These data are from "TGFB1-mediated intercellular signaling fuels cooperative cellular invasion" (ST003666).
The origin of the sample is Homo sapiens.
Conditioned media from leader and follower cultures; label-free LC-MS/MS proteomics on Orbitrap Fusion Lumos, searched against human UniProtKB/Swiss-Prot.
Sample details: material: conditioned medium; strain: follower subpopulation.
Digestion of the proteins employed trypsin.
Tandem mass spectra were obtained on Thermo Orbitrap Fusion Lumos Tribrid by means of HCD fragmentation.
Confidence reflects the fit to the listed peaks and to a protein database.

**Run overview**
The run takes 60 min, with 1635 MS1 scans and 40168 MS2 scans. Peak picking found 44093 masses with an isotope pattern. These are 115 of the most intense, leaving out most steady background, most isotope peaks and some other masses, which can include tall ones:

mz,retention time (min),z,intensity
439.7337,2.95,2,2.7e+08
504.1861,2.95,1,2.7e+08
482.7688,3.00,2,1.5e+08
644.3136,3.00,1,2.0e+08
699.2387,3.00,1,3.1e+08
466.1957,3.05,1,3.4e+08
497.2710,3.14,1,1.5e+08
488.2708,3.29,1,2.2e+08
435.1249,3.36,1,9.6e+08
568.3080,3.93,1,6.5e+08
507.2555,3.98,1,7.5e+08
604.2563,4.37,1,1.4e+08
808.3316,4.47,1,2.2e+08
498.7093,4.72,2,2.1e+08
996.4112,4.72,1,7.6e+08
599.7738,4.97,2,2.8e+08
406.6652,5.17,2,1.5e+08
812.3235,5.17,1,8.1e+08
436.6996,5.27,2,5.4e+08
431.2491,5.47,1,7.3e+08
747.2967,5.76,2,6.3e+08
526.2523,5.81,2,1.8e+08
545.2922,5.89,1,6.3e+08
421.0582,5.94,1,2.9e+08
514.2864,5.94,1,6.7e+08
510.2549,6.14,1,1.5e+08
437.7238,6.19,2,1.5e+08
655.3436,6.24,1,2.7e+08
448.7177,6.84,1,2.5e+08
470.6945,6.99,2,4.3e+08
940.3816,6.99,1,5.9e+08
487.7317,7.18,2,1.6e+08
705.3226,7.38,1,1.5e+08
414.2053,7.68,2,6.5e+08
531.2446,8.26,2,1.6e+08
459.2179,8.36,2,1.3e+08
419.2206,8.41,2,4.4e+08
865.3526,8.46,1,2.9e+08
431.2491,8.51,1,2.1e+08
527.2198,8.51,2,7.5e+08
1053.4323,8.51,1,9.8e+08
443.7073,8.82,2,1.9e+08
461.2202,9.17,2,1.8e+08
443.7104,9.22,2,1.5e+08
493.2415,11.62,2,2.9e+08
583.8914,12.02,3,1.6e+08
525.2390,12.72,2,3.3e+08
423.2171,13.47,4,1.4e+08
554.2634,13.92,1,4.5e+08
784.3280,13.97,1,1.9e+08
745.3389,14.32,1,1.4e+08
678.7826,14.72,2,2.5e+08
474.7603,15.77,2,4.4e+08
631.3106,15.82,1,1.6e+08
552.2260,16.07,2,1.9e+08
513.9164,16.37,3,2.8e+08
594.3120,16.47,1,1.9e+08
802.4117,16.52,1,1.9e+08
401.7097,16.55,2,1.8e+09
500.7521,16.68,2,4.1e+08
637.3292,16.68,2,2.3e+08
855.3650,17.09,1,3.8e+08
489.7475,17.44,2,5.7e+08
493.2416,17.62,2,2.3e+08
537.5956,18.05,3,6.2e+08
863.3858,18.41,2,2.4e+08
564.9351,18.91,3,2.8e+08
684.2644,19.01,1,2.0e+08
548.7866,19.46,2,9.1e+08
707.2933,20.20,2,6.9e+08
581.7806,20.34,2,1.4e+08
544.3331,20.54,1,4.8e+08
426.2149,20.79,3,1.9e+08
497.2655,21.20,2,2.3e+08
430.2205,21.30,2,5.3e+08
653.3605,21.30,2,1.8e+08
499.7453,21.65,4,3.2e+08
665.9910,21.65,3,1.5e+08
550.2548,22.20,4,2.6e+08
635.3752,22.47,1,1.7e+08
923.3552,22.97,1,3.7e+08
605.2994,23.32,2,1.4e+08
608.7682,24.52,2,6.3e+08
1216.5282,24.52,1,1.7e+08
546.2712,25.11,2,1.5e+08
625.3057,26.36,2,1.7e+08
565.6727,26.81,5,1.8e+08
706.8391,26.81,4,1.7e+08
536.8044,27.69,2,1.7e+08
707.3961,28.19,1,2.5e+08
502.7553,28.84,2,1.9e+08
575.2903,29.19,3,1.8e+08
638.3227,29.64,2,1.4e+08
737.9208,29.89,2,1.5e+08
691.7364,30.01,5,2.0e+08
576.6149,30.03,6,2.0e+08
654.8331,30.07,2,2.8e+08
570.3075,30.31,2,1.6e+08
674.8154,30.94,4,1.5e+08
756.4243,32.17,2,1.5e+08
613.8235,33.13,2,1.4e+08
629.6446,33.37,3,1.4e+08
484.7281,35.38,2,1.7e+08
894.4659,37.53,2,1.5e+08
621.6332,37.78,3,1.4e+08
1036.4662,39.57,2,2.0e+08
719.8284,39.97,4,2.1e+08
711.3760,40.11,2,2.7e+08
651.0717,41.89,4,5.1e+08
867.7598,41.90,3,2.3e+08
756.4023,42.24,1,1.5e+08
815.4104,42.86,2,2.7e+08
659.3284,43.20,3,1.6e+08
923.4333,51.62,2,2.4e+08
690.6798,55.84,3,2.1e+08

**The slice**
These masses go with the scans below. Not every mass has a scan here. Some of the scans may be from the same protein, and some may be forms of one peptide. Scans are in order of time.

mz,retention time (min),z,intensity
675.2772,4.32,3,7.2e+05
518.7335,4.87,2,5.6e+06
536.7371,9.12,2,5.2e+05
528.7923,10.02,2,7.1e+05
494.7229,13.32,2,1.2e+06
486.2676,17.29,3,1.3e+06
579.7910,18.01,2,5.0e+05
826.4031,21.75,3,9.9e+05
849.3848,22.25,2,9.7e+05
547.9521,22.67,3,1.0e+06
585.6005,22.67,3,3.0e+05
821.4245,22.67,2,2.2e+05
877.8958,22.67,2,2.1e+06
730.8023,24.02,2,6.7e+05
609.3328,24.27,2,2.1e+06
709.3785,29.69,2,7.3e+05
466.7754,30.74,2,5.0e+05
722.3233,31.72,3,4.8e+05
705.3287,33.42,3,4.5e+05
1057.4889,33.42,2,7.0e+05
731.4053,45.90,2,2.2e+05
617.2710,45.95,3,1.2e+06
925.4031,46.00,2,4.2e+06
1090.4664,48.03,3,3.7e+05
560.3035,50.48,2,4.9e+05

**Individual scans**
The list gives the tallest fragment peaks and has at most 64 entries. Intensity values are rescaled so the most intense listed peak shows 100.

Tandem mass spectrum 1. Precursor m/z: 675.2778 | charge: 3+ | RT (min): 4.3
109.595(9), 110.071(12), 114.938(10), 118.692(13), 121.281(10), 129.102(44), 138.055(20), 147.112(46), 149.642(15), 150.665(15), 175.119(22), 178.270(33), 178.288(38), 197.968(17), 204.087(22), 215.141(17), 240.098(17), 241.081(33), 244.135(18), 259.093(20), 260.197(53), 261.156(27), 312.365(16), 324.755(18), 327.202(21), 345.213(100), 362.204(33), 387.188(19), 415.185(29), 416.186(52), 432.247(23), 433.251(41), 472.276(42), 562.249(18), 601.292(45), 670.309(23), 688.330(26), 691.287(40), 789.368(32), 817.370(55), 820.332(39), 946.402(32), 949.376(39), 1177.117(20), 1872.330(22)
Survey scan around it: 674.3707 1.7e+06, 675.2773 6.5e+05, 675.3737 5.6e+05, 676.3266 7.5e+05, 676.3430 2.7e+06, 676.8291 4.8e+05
Potential peptides:
* RVTEDSEEEEEEEEER	99%
From: Fibulin-2 (FBLN2, P98095)
Fragment ions: 175.119 y1 | 562.249 y4 | 601.292 b5 | 670.309 b6-H2O | 688.330 b6 | 691.287 y5 | 817.370 b7 | 820.332 y6 | 946.402 b8 | 949.376 y7

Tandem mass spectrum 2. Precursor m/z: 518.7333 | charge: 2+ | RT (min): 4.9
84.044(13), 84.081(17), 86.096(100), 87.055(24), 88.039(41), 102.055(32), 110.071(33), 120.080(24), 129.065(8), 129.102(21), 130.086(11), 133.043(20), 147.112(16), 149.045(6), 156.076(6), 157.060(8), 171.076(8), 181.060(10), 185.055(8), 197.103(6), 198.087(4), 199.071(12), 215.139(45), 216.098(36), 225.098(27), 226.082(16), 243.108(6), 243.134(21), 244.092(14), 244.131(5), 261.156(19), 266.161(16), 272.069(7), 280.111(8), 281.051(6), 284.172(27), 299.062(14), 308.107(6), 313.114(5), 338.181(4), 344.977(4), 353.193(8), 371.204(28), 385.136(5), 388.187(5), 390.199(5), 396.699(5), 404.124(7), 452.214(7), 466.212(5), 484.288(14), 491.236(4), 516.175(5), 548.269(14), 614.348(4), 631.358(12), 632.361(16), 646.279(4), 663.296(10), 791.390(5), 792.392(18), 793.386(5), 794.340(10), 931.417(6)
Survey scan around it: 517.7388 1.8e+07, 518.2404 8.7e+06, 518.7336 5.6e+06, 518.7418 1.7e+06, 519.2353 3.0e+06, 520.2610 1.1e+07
Potential peptides:
* IEMDGTENK	99%
From: Alpha-enolase (ENO1, P06733)
Fragment ions: 84.044 imm(E-H2O) | 84.081 imm(K-NH3) | 86.096 imm(L/I) | 87.055 imm(N) | 88.039 imm(D) | 102.055 imm(E) | 129.102 y1-H2O | 130.086 y1-NH3 | 147.112 y1 | 215.139 a2 | 243.134 b2 | 244.131 y2-NH3 | 261.156 y2 | 390.199 y3 | 548.269 y5 | 663.296 y6 | 794.340 y7
Likely interfering peptide: NEC(cam)FLSHK (2+), giving 244.092 b2 | 284.172 y2 | 371.204 y3 | 404.124 b3 | 484.288 y4 | 631.358 y5 | 791.390 y6

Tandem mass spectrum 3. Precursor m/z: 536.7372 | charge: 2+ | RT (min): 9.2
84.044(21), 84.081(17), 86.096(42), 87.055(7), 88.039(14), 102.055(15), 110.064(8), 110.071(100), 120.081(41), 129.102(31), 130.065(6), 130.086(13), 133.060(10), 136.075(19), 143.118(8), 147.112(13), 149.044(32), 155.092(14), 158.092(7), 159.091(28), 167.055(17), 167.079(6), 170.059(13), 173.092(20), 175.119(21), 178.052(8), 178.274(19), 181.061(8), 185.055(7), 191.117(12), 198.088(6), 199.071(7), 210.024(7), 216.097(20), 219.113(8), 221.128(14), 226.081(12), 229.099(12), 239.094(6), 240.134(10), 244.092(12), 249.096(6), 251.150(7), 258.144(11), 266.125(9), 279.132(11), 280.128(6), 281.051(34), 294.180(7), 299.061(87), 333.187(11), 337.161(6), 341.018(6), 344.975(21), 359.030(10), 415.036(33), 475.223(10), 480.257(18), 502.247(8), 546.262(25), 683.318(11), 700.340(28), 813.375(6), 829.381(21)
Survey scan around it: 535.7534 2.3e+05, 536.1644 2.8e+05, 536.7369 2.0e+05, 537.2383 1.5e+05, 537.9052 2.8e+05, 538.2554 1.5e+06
Potential peptides:
* NEEGYFGTR	98%
From: Fibulin-2 (FBLN2, P98095)
Fragment ions: 84.044 imm(E-H2O) | 87.055 a1 | 102.055 imm(E) | 120.081 imm(F) | 136.075 imm(Y) | 158.092 y1-NH3 | 175.119 y1 | 216.097 a2 | 226.081 b2-H2O | 244.092 b2 | 333.187 y3 | 480.257 y4 | 683.318 y6-NH3 | 700.340 y6 | 829.381 y7

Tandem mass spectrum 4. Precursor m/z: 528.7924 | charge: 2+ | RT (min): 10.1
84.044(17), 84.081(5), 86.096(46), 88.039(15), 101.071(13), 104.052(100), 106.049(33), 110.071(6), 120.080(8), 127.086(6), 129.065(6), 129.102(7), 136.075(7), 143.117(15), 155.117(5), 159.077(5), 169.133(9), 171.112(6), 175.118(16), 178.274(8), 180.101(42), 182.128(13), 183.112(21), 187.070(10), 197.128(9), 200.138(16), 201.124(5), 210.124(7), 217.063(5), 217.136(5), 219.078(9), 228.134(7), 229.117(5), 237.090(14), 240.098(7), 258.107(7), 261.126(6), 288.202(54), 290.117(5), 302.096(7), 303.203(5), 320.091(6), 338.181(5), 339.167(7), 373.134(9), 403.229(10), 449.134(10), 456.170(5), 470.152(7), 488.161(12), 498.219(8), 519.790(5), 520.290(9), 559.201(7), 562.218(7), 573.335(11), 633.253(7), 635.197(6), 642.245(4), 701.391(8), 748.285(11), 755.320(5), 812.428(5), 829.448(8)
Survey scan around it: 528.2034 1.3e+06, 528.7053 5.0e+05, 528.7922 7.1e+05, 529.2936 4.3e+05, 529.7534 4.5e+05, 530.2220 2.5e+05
Potential peptides:
* QVQQAVDLR	99%
From: Bone morphogenetic protein 1 (BMP1, P13497)
Fragment ions: 84.044 imm(Q-NH3) | 86.096 imm(L/I) | 88.039 imm(D) | 101.071 a1 | 175.118 y1 | 200.138 a2 | 210.124 b2-H2O | 228.134 b2 | 288.202 y2 | 338.181 b3-H2O | 339.167 b3-NH3 | 403.229 y3 | 519.790 prec-H2O 2+ | 573.335 y5 | 701.391 y6 | 812.428 y7-NH3 | 829.448 y7

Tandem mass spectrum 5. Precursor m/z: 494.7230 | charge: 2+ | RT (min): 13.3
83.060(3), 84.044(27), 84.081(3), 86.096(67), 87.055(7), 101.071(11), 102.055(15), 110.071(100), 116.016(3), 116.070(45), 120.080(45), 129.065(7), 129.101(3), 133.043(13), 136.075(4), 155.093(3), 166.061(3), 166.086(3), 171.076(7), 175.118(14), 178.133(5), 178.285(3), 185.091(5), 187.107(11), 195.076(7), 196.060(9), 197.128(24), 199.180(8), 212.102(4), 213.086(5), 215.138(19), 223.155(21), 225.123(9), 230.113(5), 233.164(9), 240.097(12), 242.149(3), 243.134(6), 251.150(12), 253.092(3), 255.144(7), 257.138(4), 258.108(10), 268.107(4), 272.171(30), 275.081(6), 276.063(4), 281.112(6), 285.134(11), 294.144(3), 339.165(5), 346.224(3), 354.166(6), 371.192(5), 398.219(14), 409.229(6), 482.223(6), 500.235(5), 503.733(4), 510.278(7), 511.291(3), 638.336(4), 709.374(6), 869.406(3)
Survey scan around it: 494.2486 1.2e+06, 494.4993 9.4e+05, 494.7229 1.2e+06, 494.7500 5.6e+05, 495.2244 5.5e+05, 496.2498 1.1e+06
Potential peptides:
* ELEQVC(cam)NP	95%
From: Heat shock 70 kDa protein 1A (HSPA1A, P0DMV8)
Fragment ions: 84.044 imm(E-H2O) | 86.096 imm(L/I) | 87.055 imm(N) | 101.071 imm(Q) | 102.055 a1 | 116.070 y1 | 133.043 imm(C(cam)) | 212.102 y2-H2O | 213.086 y2-NH3 | 215.138 a2 | 225.123 b2-H2O | 230.113 y2 | 243.134 b2 | 354.166 b3-H2O | 371.192 internal LEQ | 482.223 b4-H2O | 500.235 b4

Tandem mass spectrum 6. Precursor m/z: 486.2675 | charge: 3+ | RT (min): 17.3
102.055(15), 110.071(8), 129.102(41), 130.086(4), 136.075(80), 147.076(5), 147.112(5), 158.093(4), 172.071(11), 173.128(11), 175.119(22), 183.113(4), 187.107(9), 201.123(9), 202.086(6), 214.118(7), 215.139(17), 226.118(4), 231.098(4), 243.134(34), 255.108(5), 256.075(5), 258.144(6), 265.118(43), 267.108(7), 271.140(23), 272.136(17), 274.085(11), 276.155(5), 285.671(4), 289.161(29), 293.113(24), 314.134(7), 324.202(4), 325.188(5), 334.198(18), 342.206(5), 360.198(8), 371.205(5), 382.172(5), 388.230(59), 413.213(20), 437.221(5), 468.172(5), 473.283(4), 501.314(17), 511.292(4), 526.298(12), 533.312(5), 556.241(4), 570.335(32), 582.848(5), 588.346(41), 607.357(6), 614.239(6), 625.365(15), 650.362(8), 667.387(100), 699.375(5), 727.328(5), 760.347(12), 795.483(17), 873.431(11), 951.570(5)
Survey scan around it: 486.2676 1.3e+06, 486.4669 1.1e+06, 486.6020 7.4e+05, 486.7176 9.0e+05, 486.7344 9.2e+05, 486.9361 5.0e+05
Potential peptides:
* YEVNGVKPPIGQR	99%
From: Bone morphogenetic protein 1 (BMP1, P13497)
Fragment ions: 102.055 imm(E) | 136.075 imm(Y) | 158.093 y1-NH3 | 172.071 internal NG | 175.119 y1 | 214.118 internal VN | 265.118 a2 | 271.140 internal VNG | 285.671 y5 2+ | 293.113 b2 | 334.198 y6 2+ | 360.198 y3 | 473.283 y4 | 533.312 y10 2+ | 570.335 y5 | 582.848 y11 2+ | 650.362 y6-NH3 | 667.387 y6 | 795.483 y7 | 951.570 y9

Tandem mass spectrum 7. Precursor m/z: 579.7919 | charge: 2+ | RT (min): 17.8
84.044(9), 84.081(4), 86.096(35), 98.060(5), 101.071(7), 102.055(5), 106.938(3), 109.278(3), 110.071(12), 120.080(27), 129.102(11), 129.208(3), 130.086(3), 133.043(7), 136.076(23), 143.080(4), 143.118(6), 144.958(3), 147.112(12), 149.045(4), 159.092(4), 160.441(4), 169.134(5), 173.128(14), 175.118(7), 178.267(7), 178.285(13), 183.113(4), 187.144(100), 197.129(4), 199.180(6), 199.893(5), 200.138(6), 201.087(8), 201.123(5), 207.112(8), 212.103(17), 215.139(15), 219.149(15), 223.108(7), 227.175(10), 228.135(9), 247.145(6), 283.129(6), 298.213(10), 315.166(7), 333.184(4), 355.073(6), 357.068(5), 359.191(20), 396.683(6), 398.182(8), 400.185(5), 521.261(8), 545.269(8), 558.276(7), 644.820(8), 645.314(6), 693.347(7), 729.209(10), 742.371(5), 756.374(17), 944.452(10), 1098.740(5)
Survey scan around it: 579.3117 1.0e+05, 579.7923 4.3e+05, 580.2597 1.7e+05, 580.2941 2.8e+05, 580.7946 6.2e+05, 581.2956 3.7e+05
Potential peptides:
* TITSPNWPDK	99%
From: Bone morphogenetic protein 1 (BMP1, P13497)
Fragment ions: 84.081 imm(K-NH3) | 86.096 imm(L/I) | 129.102 y1-H2O | 130.086 y1-NH3 | 147.112 y1 | 159.092 imm(W) | 187.144 a2 | 197.129 b2-H2O | 215.139 b2 | 359.191 y3 | 398.182 internal PNW | 400.185 internal TSPN | 545.269 y4 | 756.374 y6 | 944.452 y8

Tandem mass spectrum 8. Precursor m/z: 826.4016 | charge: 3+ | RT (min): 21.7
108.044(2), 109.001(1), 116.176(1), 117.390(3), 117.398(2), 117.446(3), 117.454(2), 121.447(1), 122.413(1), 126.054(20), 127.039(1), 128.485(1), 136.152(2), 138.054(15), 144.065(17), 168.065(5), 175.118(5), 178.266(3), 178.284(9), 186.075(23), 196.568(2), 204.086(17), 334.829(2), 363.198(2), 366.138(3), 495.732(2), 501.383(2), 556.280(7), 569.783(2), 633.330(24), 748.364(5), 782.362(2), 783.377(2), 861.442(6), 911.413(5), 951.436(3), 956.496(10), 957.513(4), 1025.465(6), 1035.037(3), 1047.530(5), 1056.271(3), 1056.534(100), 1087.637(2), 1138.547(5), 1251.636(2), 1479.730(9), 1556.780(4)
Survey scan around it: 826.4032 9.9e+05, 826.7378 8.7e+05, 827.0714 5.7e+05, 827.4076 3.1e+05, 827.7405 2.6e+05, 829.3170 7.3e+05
Potential peptides:
* AEAGARPEENLILDAQATSR plus O-linked sugar of composition HexNAc1Hex1 (+365.132 Da), site not determined	90%
From: Fibulin-2 (FBLN2, P98095)
Fragment ions: 138.054 oxonium HexNAc fragment | 144.065 oxonium HexNAc fragment | 168.065 oxonium HexNAc-2H2O | 175.118 y1 | 186.075 oxonium HexNAc-H2O | 204.086 oxonium HexNAc | 363.198 y3 | 366.138 oxonium HexHexNAc | 556.280 b6 | 569.783 b11 2+ | 633.330 y6 | 748.364 y7 | 861.442 y8 | 911.413 b9 | 956.496 y18 2+ | 957.513 y9-NH3 | 1025.465 b10 | 1056.534 Y0 2+ | 1138.547 b11 | 1251.636 b12 | 1479.730 b14 | 1556.780 y14

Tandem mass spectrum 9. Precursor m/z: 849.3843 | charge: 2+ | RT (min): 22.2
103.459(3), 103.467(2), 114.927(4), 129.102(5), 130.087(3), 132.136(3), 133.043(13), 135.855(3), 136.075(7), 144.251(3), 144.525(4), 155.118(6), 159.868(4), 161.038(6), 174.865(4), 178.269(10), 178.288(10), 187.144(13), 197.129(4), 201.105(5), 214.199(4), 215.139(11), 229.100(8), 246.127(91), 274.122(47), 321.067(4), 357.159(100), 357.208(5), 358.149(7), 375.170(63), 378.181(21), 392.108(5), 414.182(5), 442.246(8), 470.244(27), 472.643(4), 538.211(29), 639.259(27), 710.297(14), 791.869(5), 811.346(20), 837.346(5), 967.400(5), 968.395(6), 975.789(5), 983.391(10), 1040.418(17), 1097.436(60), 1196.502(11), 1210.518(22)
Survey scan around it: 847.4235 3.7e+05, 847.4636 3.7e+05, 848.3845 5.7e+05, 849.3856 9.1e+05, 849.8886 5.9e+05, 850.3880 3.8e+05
Potential peptides:
* C(cam)ITIIGGGDTATC(cam)C(cam)AK	99%
From: Phosphoglycerate kinase 1 (PGK1, P00558)
Fragment ions: 129.102 y1-H2O | 130.087 y1-NH3 | 133.043 a1 | 187.144 internal IT-CO | 197.129 internal IT-H2O | 215.139 internal IT | 246.127 a2 | 274.122 b2 | 321.067 internal C(cam)C(cam) | 357.159 b3-H2O | 375.170 b3 | 378.181 y3 | 392.108 internal C(cam)C(cam)A | 470.244 b4-H2O | 538.211 y4 | 639.259 y5 | 710.297 y6 | 811.346 y7 | 983.391 y9 | 1040.418 y10 | 1097.436 y11 | 1210.518 y12

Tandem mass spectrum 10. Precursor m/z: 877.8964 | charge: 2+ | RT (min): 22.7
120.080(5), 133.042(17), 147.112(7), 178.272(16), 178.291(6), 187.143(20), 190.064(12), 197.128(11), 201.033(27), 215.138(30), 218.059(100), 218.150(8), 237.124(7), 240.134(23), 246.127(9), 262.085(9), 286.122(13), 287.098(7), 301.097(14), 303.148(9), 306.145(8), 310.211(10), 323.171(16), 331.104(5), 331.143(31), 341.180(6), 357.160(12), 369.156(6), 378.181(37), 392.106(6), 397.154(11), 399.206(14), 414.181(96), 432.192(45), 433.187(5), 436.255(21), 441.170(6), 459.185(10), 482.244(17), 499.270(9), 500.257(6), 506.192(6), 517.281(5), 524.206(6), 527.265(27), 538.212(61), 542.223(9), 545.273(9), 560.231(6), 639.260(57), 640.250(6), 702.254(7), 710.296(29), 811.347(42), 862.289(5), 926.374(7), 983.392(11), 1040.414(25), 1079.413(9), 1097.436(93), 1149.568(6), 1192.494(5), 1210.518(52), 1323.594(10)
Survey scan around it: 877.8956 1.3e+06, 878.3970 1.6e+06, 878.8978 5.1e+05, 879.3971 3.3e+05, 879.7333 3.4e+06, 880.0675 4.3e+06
Against scan 9, this peptide measures about 57.02 Da heavier. Shared peaks include that scan's y4, y5, y6, y7, y9, y10, y11 and y12. Moved by the same mass: that scan's b2 to 331.143 (b3 here), b3 to 432.192 (b4 here).
Potential peptides:
* GC(cam)ITIIGGGDTATC(cam)C(cam)AK	99%
From: Phosphoglycerate kinase 1 (PGK1, P00558)
Fragment ions: 133.042 imm(C(cam)) | 147.112 y1 | 187.143 internal IT-CO | 190.064 a2 | 197.128 internal IT-H2O | 215.138 internal IT | 218.059 b2 | 218.150 y2 | 262.085 internal TC(cam) | 287.098 internal GGGD | 303.148 a3 | 331.143 b3 | 378.181 y3 | 392.106 internal C(cam)C(cam)A | 414.181 b4-H2O | 432.192 b4 | 517.281 a5 | 527.265 b5-H2O | 538.212 y4 | 545.273 b5 | 639.260 y5 | 710.296 y6 | 811.347 y7 | 926.374 y8 | 983.392 y9 | 1040.414 y10 | 1097.436 y11 | 1210.518 y12 | 1323.594 y13

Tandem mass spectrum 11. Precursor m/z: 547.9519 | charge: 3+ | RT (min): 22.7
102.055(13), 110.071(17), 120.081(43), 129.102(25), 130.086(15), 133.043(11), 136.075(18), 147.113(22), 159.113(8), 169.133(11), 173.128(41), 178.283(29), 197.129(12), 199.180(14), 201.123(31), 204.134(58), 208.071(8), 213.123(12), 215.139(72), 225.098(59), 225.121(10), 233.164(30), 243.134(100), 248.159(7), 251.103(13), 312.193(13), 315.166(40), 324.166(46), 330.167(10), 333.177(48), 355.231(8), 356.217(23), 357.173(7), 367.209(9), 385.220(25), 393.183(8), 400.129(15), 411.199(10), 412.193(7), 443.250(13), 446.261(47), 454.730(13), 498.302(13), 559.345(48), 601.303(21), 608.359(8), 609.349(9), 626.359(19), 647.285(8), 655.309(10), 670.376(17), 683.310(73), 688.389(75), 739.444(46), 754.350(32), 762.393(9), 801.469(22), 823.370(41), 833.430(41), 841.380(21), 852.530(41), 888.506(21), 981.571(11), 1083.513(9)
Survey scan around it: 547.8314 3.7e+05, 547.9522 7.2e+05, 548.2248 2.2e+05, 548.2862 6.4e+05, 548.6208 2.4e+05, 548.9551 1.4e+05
Potential peptides:
* SHVSTGGGASLELLEGK	99%
From: Phosphoglycerate kinase 1 (PGK1, P00558) (or a close relative)
Fragment ions: 102.055 imm(E) | 110.071 imm(H) | 129.102 y1-H2O | 130.086 y1-NH3 | 147.113 y1 | 173.128 internal SL-CO | 201.123 internal SL | 204.134 y2 | 215.139 internal LE-CO | 225.098 b2 | 225.121 internal LE-H2O | 243.134 internal LE | 315.166 y3-H2O | 324.166 b3 | 330.167 internal SLE | 333.177 y3 | 356.217 internal LEL | 411.199 b4 | 412.193 b10-H2O 2+ | 443.250 internal SLEL | 446.261 y4 | 559.345 y5 | 670.376 y6-H2O | 683.310 b8 | 688.389 y6 | 754.350 b9 | 801.469 y7 | 823.370 b10-H2O | 841.380 b10 | 888.506 y8 | 1083.513 b12

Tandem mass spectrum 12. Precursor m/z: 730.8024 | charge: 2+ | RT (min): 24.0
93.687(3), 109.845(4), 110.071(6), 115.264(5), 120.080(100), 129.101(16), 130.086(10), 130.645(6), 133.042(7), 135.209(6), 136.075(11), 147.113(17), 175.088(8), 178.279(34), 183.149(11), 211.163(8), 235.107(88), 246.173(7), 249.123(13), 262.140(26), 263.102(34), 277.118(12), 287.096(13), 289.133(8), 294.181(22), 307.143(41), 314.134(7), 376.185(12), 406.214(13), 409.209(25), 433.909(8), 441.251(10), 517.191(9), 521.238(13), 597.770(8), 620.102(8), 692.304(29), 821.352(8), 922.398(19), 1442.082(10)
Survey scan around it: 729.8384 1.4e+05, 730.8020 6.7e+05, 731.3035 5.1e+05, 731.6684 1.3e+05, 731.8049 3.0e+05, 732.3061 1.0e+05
Potential peptides:
* DFFETEGNDVC(cam)K	99%
From: Bone morphogenetic protein 1 (BMP1, P13497)
Fragment ions: 120.080 imm(F) | 129.101 y1-H2O | 130.086 y1-NH3 | 133.042 imm(C(cam)) | 147.113 y1 | 235.107 a2 | 249.123 internal FE-CO | 263.102 b2 | 277.118 internal FE | 287.096 internal GND | 289.133 y2-H2O | 307.143 y2 | 406.214 y3 | 521.238 y4 | 692.304 y6 | 821.352 y7 | 922.398 y8

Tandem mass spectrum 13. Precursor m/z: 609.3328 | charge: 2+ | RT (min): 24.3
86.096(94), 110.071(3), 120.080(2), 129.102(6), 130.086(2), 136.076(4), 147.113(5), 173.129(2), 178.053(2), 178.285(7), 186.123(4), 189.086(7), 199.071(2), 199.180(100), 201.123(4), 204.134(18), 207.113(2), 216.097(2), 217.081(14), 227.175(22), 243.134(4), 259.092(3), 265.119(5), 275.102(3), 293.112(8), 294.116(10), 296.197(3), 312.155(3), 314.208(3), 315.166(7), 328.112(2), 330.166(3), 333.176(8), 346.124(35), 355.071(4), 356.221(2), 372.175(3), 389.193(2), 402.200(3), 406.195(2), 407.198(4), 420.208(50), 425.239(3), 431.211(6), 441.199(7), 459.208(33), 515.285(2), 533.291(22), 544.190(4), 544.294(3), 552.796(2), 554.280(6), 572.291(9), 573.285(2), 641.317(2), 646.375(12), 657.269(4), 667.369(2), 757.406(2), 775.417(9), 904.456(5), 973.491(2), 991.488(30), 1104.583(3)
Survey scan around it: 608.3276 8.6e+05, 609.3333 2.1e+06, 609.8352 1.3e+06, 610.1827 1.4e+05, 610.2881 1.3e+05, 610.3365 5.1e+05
Potential peptides:
* IISEELISEGK	99%
From: ADP-sugar pyrophosphatase (NUDT5, Q9UKK9)
Fragment ions: 86.096 imm(L/I) | 129.102 y1-H2O | 130.086 y1-NH3 | 147.113 y1 | 173.129 internal IS-CO | 186.123 y2-H2O | 189.086 internal SE-CO | 199.071 internal SE-H2O | 199.180 a2 | 201.123 internal IS | 204.134 y2 | 217.081 internal SE | 227.175 b2 | 243.134 internal EL | 259.092 internal EE | 296.197 b3-H2O | 312.155 internal ISE-H2O | 314.208 b3 | 315.166 y3-H2O | 328.112 internal SEE-H2O | 330.166 internal ISE | 333.176 y3 | 346.124 internal SEE | 372.175 internal EEL | 402.200 y4-H2O | 420.208 y4 | 425.239 b4-H2O | 459.208 internal ISEE | 515.285 y5-H2O | 533.291 y5 | 544.294 a5 | 552.796 y10 2+ | 554.280 b5-H2O | 572.291 b5 | 646.375 y6 | 667.369 b6-H2O | 757.406 y7-H2O | 775.417 y7 | 904.456 y8 | 973.491 y9-H2O | 991.488 y9 | 1104.583 y10

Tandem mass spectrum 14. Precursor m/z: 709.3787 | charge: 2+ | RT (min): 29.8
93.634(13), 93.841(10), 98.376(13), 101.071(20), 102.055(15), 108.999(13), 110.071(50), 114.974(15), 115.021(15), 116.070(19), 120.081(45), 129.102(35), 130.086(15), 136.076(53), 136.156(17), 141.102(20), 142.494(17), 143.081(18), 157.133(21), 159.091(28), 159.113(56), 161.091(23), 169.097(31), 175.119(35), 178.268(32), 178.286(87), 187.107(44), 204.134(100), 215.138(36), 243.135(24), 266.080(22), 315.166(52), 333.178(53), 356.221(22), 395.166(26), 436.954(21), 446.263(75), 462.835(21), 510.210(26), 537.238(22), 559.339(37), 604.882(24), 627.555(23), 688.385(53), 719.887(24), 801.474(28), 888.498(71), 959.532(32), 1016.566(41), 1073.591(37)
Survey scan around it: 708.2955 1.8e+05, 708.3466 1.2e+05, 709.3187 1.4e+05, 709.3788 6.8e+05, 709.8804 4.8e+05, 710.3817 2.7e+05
Compared with scan 11, this peptide measures about 224.09 Da lighter. Recurring here: that scan's y2, y3, y4, y5, y6, y7 and y8. Moved by the same mass: scan 11's b4 to 187.107 (b2 here).
Potential peptides:
* VSTGGGASLELLEGK	99%
From: Phosphoglycerate kinase 1 (PGK1, P00558) (or a close relative)
Fragment ions: 102.055 imm(E) | 129.102 y1-H2O | 130.086 y1-NH3 | 159.113 a2 | 169.097 b2-H2O | 187.107 b2 | 204.134 y2 | 215.138 internal LE-CO | 243.135 internal LE | 315.166 y3-H2O | 333.178 y3 | 446.263 y4 | 559.339 y5 | 688.385 y6 | 801.474 y7 | 888.498 y8 | 959.532 y9 | 1016.566 y10 | 1073.591 y11

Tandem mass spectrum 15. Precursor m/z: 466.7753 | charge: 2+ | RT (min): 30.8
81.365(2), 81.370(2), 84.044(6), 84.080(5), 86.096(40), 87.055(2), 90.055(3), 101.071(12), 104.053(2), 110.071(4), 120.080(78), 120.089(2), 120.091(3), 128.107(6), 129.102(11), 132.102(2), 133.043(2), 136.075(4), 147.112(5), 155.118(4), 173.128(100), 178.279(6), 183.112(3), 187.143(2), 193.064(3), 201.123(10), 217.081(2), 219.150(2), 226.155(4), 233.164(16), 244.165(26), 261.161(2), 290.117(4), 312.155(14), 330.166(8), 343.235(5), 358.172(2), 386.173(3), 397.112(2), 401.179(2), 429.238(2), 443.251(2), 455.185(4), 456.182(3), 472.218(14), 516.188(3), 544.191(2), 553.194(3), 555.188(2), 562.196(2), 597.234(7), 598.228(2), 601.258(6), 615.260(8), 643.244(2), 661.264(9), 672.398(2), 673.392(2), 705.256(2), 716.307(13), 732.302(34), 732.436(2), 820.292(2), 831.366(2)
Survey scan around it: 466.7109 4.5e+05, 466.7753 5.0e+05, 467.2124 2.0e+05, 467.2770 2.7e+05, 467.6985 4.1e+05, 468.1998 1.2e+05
Potential peptides: unidentified

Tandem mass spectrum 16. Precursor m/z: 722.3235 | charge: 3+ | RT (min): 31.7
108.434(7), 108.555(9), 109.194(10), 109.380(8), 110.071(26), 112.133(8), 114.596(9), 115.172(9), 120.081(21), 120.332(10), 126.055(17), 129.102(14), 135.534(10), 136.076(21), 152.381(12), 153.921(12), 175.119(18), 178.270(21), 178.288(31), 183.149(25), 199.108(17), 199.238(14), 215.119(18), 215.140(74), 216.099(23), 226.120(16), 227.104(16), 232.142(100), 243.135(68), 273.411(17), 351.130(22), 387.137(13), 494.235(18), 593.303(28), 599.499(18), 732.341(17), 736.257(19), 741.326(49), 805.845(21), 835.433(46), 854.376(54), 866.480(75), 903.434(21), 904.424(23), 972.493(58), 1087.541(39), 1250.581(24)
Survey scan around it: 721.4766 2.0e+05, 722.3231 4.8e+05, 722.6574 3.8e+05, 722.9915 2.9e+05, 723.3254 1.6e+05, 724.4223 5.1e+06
Potential peptides:
* IESQPEC(cam)AYDHLEVFDGR	99%
From: Bone morphogenetic protein 1 (BMP1, P13497)
Fragment ions: 110.071 imm(H) | 120.081 imm(F) | 136.076 imm(Y) | 175.119 y1 | 199.108 internal PE-CO | 215.140 a2 | 216.099 internal SQ | 226.120 internal QP | 227.104 internal PE | 232.142 y2 | 243.135 b2 | 387.137 internal PEC(cam) | 494.235 y4 | 593.303 y5 | 736.257 internal PEC(cam)AYD | 741.326 y12 2+ | 805.845 y13 2+ | 835.433 y7 | 854.376 y14 2+ | 972.493 y8 | 1250.581 y10

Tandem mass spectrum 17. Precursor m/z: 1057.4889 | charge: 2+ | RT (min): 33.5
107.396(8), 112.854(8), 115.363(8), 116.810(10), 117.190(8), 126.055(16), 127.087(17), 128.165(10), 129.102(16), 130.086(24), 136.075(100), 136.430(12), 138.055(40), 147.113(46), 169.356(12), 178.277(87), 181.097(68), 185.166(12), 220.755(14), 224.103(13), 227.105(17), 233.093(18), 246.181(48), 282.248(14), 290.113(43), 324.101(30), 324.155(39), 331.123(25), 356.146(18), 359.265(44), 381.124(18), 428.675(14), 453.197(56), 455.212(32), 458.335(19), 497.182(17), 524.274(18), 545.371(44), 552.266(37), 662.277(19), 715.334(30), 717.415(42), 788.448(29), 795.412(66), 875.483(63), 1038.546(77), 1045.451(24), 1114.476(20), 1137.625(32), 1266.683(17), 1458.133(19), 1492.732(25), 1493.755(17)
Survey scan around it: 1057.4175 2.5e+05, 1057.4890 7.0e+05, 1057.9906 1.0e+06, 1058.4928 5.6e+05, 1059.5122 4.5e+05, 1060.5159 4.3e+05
Potential peptides:
* YC(cam)GSGPPEEVYSAGDSVLVK	99%
From: Bone morphogenetic protein 1 (BMP1, P13497)
Fragment ions: 129.102 y1-H2O | 130.086 y1-NH3 | 136.075 imm(Y) | 147.113 y1 | 227.105 internal PE | 246.181 y2 | 324.101 b2 | 324.155 internal PPE | 331.123 internal SAGD | 356.146 internal PEE | 359.265 y3 | 381.124 b3 | 453.197 internal PPEE | 455.212 internal PEEV | 458.335 y4 | 545.371 y5 | 552.266 internal PPEEV | 715.334 internal PPEEVY | 717.415 y7 | 788.448 y8 | 795.412 y15 2+ | 875.483 y9 | 1038.546 y10 | 1137.625 y11 | 1492.732 y14

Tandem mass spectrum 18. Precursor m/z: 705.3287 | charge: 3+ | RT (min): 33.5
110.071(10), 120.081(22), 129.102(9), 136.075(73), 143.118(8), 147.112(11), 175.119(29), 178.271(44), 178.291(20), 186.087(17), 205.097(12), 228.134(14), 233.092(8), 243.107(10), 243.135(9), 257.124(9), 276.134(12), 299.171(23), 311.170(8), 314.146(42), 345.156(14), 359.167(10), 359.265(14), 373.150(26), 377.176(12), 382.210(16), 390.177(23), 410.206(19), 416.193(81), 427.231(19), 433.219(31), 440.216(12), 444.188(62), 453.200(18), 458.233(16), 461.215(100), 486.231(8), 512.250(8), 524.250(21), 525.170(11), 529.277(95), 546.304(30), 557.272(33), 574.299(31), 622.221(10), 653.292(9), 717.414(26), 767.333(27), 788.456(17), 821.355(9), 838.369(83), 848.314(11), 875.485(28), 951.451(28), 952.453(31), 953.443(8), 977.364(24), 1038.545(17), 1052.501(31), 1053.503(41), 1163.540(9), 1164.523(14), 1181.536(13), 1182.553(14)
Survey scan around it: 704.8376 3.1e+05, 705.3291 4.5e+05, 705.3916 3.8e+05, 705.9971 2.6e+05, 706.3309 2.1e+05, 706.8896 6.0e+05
The same neutral mass as scan 17, at another charge and at about the same time. The peaks in common include scan 17's y1, y3, y7, y8, y9 and y10.
Potential peptides:
* YC(cam)GSGPPEEVYSAGDSVLVK	99%
From: Bone morphogenetic protein 1 (BMP1, P13497)
Fragment ions: 129.102 y1-H2O | 136.075 imm(Y) | 147.112 y1 | 359.265 y3 | 525.170 b5 | 622.221 b6 | 717.414 y7 | 788.456 y8 | 848.314 b8 | 875.485 y9 | 977.364 b9 | 1038.545 y10

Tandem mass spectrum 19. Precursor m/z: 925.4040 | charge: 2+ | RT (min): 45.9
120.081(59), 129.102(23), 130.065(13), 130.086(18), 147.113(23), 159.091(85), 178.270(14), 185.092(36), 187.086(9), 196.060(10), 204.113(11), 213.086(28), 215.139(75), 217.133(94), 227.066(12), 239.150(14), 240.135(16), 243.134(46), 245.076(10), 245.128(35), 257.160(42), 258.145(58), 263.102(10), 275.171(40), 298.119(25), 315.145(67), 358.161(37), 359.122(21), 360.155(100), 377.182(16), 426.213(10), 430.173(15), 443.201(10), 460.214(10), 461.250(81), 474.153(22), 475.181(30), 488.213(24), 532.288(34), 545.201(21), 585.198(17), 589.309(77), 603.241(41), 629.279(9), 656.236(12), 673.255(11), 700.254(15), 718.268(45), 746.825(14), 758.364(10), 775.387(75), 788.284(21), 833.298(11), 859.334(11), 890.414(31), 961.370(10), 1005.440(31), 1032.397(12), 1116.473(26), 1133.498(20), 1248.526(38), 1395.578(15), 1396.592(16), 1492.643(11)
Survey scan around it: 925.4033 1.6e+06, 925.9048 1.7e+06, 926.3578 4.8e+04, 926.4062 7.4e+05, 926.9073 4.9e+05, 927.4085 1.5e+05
Potential peptides:
* IEDPFDQDDWGAWQK	99%
From: Alpha-enolase (ENO1, P06733)
Fragment ions: 120.081 imm(F) | 129.102 y1-H2O | 130.086 y1-NH3 | 147.113 y1 | 159.091 imm(W) | 185.092 internal DP-CO | 213.086 internal DP | 215.139 a2 | 217.133 internal PF-CO | 227.066 internal ED-H2O | 243.134 b2 | 245.076 internal ED | 245.128 internal PF | 257.160 y2-H2O | 258.145 y2-NH3 | 263.102 internal FD | 275.171 y2 | 315.145 internal WQ | 358.161 b3 | 360.155 internal DPF | 430.173 internal DWGA | 443.201 internal GAWQ | 461.250 y3 | 475.181 internal DPFD | 488.213 internal PFDQ | 532.288 y4 | 545.201 internal QDDW | 589.309 y5 | 603.241 internal PFDQD | 718.268 internal PFDQDD | 746.825 y12 2+ | 758.364 y6-NH3 | 775.387 y6 | 890.414 y7 | 1005.440 y8 | 1116.473 y9-NH3 | 1133.498 y9 | 1248.526 y10 | 1492.643 y12

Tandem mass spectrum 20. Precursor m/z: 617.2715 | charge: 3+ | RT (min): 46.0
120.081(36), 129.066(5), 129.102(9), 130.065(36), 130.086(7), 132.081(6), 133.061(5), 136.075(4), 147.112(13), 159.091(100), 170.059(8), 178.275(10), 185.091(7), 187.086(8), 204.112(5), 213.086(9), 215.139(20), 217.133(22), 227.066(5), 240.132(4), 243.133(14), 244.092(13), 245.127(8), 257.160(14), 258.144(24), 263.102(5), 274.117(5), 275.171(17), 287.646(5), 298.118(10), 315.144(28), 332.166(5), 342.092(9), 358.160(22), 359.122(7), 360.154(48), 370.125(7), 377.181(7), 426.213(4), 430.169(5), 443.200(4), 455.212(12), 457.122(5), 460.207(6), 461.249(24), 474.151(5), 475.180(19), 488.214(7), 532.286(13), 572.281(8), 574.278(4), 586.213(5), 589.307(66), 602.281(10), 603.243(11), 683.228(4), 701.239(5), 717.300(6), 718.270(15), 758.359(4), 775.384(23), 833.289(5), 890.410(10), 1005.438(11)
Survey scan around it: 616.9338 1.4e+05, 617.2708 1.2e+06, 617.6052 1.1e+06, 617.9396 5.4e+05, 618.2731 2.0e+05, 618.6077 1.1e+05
The same neutral mass as scan 19, at another charge and at about the same time. Shared peaks include scan 19's y1, y2, y3, y4, y5, y6, y7 and y8.
Potential peptides:
* IEDPFDQDDWGAWQK	99%
From: Alpha-enolase (ENO1, P06733)
Fragment ions: 120.081 imm(F) | 129.066 internal GA | 129.102 y1-H2O | 130.086 y1-NH3 | 147.112 y1 | 159.091 imm(W) | 185.091 internal DP-CO | 213.086 internal DP | 215.139 a2 | 217.133 internal PF-CO | 243.133 b2 | 244.092 internal DQ | 245.127 internal PF | 257.160 y2-H2O | 258.144 y2-NH3 | 263.102 internal FD | 275.171 y2 | 315.144 internal WQ | 358.160 b3 | 359.122 internal DQD | 360.154 internal DPF | 430.169 internal DWGA | 443.200 internal GAWQ | 455.212 b4 | 461.249 y3 | 475.180 internal DPFD | 488.214 internal PFDQ | 532.286 y4 | 572.281 y5-NH3 | 589.307 y5 | 602.281 b5 | 603.243 internal PFDQD | 717.300 b6 | 718.270 internal PFDQDD | 758.359 y6-NH3 | 775.384 y6 | 890.410 y7 | 1005.438 y8

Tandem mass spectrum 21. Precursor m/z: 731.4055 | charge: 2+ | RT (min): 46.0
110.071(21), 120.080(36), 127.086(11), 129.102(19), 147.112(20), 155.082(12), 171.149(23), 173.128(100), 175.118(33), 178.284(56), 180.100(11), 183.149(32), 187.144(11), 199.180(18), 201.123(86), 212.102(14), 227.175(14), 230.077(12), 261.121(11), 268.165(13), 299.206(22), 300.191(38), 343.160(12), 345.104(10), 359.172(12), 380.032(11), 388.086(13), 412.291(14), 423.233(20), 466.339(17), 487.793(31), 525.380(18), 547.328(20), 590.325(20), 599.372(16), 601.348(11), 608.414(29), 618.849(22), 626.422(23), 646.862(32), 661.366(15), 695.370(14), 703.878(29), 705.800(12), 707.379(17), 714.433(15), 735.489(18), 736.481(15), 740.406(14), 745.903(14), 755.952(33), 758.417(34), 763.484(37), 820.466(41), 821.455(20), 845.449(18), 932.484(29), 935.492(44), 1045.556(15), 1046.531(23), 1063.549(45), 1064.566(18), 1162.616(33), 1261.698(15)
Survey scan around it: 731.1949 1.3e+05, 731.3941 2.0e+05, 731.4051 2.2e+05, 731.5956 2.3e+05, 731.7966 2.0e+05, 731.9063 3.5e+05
Potential peptides:
* TVVVQDLGNIFTR	99%
From: Lysosomal protective protein (CTSA, P10619)
Fragment ions: 120.080 imm(F) | 173.128 a2 | 175.118 y1 | 201.123 b2 | 300.191 b3 | 343.160 internal VQD | 423.233 y3 | 707.379 y6 | 820.466 y7 | 935.492 y8 | 1046.531 y9-NH3 | 1063.549 y9 | 1162.616 y10 | 1261.698 y11

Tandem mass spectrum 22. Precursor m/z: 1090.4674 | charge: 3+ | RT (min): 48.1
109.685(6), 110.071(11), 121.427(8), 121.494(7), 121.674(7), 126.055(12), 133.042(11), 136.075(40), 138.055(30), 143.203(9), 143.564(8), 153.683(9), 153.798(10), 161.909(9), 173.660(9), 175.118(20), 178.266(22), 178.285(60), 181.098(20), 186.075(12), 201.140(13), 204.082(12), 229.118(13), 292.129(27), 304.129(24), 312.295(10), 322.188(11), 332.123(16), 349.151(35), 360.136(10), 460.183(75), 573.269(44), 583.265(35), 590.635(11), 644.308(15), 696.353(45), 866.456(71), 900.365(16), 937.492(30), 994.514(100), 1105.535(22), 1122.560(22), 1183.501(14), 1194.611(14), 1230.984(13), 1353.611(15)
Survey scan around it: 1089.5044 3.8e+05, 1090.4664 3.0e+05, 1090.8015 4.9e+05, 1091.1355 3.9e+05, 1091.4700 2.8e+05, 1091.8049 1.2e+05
Potential peptides:
* (pyro)-QGYQLAEDGHTC(cam)TDIDEC(cam)AQGAGILC(cam)TFR	99%
From: Fibulin-2 (FBLN2, P98095)
Fragment ions: 110.071 imm(H) | 133.042 imm(C(cam)) | 136.075 imm(Y) | 175.118 y1 | 229.118 internal DI | 292.129 internal YQ | 304.129 a3 | 322.188 y2 | 332.123 b3 | 349.151 internal GYQ | 360.136 internal C(cam)AQ | 460.183 b4 | 573.269 b5 | 583.265 y4 | 644.308 b6 | 696.353 y5 | 866.456 y7 | 937.492 y8 | 994.514 y9 | 1105.535 y10-NH3 | 1122.560 y10 | 1183.501 b11 | 1230.984 b23 2+

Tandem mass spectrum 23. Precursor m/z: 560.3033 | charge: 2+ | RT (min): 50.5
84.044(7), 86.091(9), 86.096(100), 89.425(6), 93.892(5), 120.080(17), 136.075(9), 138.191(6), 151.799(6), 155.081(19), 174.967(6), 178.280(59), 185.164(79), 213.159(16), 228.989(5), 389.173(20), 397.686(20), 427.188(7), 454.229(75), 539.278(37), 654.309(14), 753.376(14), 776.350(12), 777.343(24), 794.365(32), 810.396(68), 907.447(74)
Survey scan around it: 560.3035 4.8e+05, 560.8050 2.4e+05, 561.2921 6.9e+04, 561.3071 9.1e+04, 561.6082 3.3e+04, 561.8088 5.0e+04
Potential peptides:
* VLPGVDALSNI + a sodium ion in place of a proton (+21.982 Da) (site open)	40%
* none of these	60%
From: Phosphoglycerate kinase 1 (PGK1, P00558), if the peptide is right
Fragment ions: 86.096 imm(L/I) | 155.081 internal PG | 185.164 a2 | 213.159 b2 | 654.309 y6 | 753.376 y7 | 810.396 y8 | 907.447 y9

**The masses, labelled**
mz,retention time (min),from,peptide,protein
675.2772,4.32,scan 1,RVTEDSEEEEEEEEER,FBLN2
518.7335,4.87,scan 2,IEMDGTENK,ENO1
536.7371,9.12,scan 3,NEEGYFGTR,FBLN2
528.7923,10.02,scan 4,QVQQAVDLR,BMP1
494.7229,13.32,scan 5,ELEQVC(cam)NP,HSPA1A
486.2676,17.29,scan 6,YEVNGVKPPIGQR,BMP1
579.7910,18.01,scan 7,TITSPNWPDK,BMP1
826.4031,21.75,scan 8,AEAGARPEENLILDAQATSR with O-linked sugar of composition HexNAc1Hex1 (+365.132 Da) (unlocalised),FBLN2
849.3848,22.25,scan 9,C(cam)ITIIGGGDTATC(cam)C(cam)AK,PGK1
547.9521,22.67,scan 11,SHVSTGGGASLELLEGK,PGK1 (or a close relative)
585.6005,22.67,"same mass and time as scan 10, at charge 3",GC(cam)ITIIGGGDTATC(cam)C(cam)AK,PGK1
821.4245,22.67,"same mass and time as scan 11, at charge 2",SHVSTGGGASLELLEGK,PGK1 (or a close relative)
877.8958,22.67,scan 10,GC(cam)ITIIGGGDTATC(cam)C(cam)AK,PGK1
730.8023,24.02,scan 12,DFFETEGNDVC(cam)K,BMP1
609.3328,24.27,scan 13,IISEELISEGK,NUDT5
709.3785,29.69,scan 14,VSTGGGASLELLEGK,PGK1 (or a close relative)
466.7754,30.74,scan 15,unlabelled,-
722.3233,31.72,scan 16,IESQPEC(cam)AYDHLEVFDGR,BMP1
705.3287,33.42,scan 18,YC(cam)GSGPPEEVYSAGDSVLVK,BMP1
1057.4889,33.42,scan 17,YC(cam)GSGPPEEVYSAGDSVLVK,BMP1
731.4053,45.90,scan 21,TVVVQDLGNIFTR,CTSA
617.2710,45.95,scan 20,IEDPFDQDDWGAWQK,ENO1
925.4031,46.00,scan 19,IEDPFDQDDWGAWQK,ENO1
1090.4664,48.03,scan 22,(pyro)-QGYQLAEDGHTC(cam)TDIDEC(cam)AQGAGILC(cam)TFR,FBLN2
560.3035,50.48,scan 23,"VLPGVDALSNI, carrying a sodium ion in place of a proton (+21.982 Da) at an undetermined site (only a guess)","PGK1, if the peptide is right"

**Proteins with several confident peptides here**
- Scans 1, 3, 8 and 22: 4 peptides of Fibulin-2 (FBLN2, P98095). These scans cover residues 272-287, 330-349, 969-997 and 1125-1133 of its 1184 residues.
- Scans 2, 19 and 20: 2 peptides of Alpha-enolase (ENO1, P06733). These scans cover residues 95-103 and 292-306 of its 434 residues.
- Scans 4, 6, 7, 12, 16, 17 and 18: 6 peptides of Bone morphogenetic protein 1 (BMP1, P13497). These scans cover residues 67-75, 290-302, 634-645, 757-766, 794-811 and 938-957 of its 986 residues.
- Scans 9, 10, 11 and 14: 4 peptides of Phosphoglycerate kinase 1 (PGK1, P00558). These scans cover residues 366-382 and 390-406 of its 417 residues. 2 of the peptides could also come from a close relative. Scan 23 may belong here too.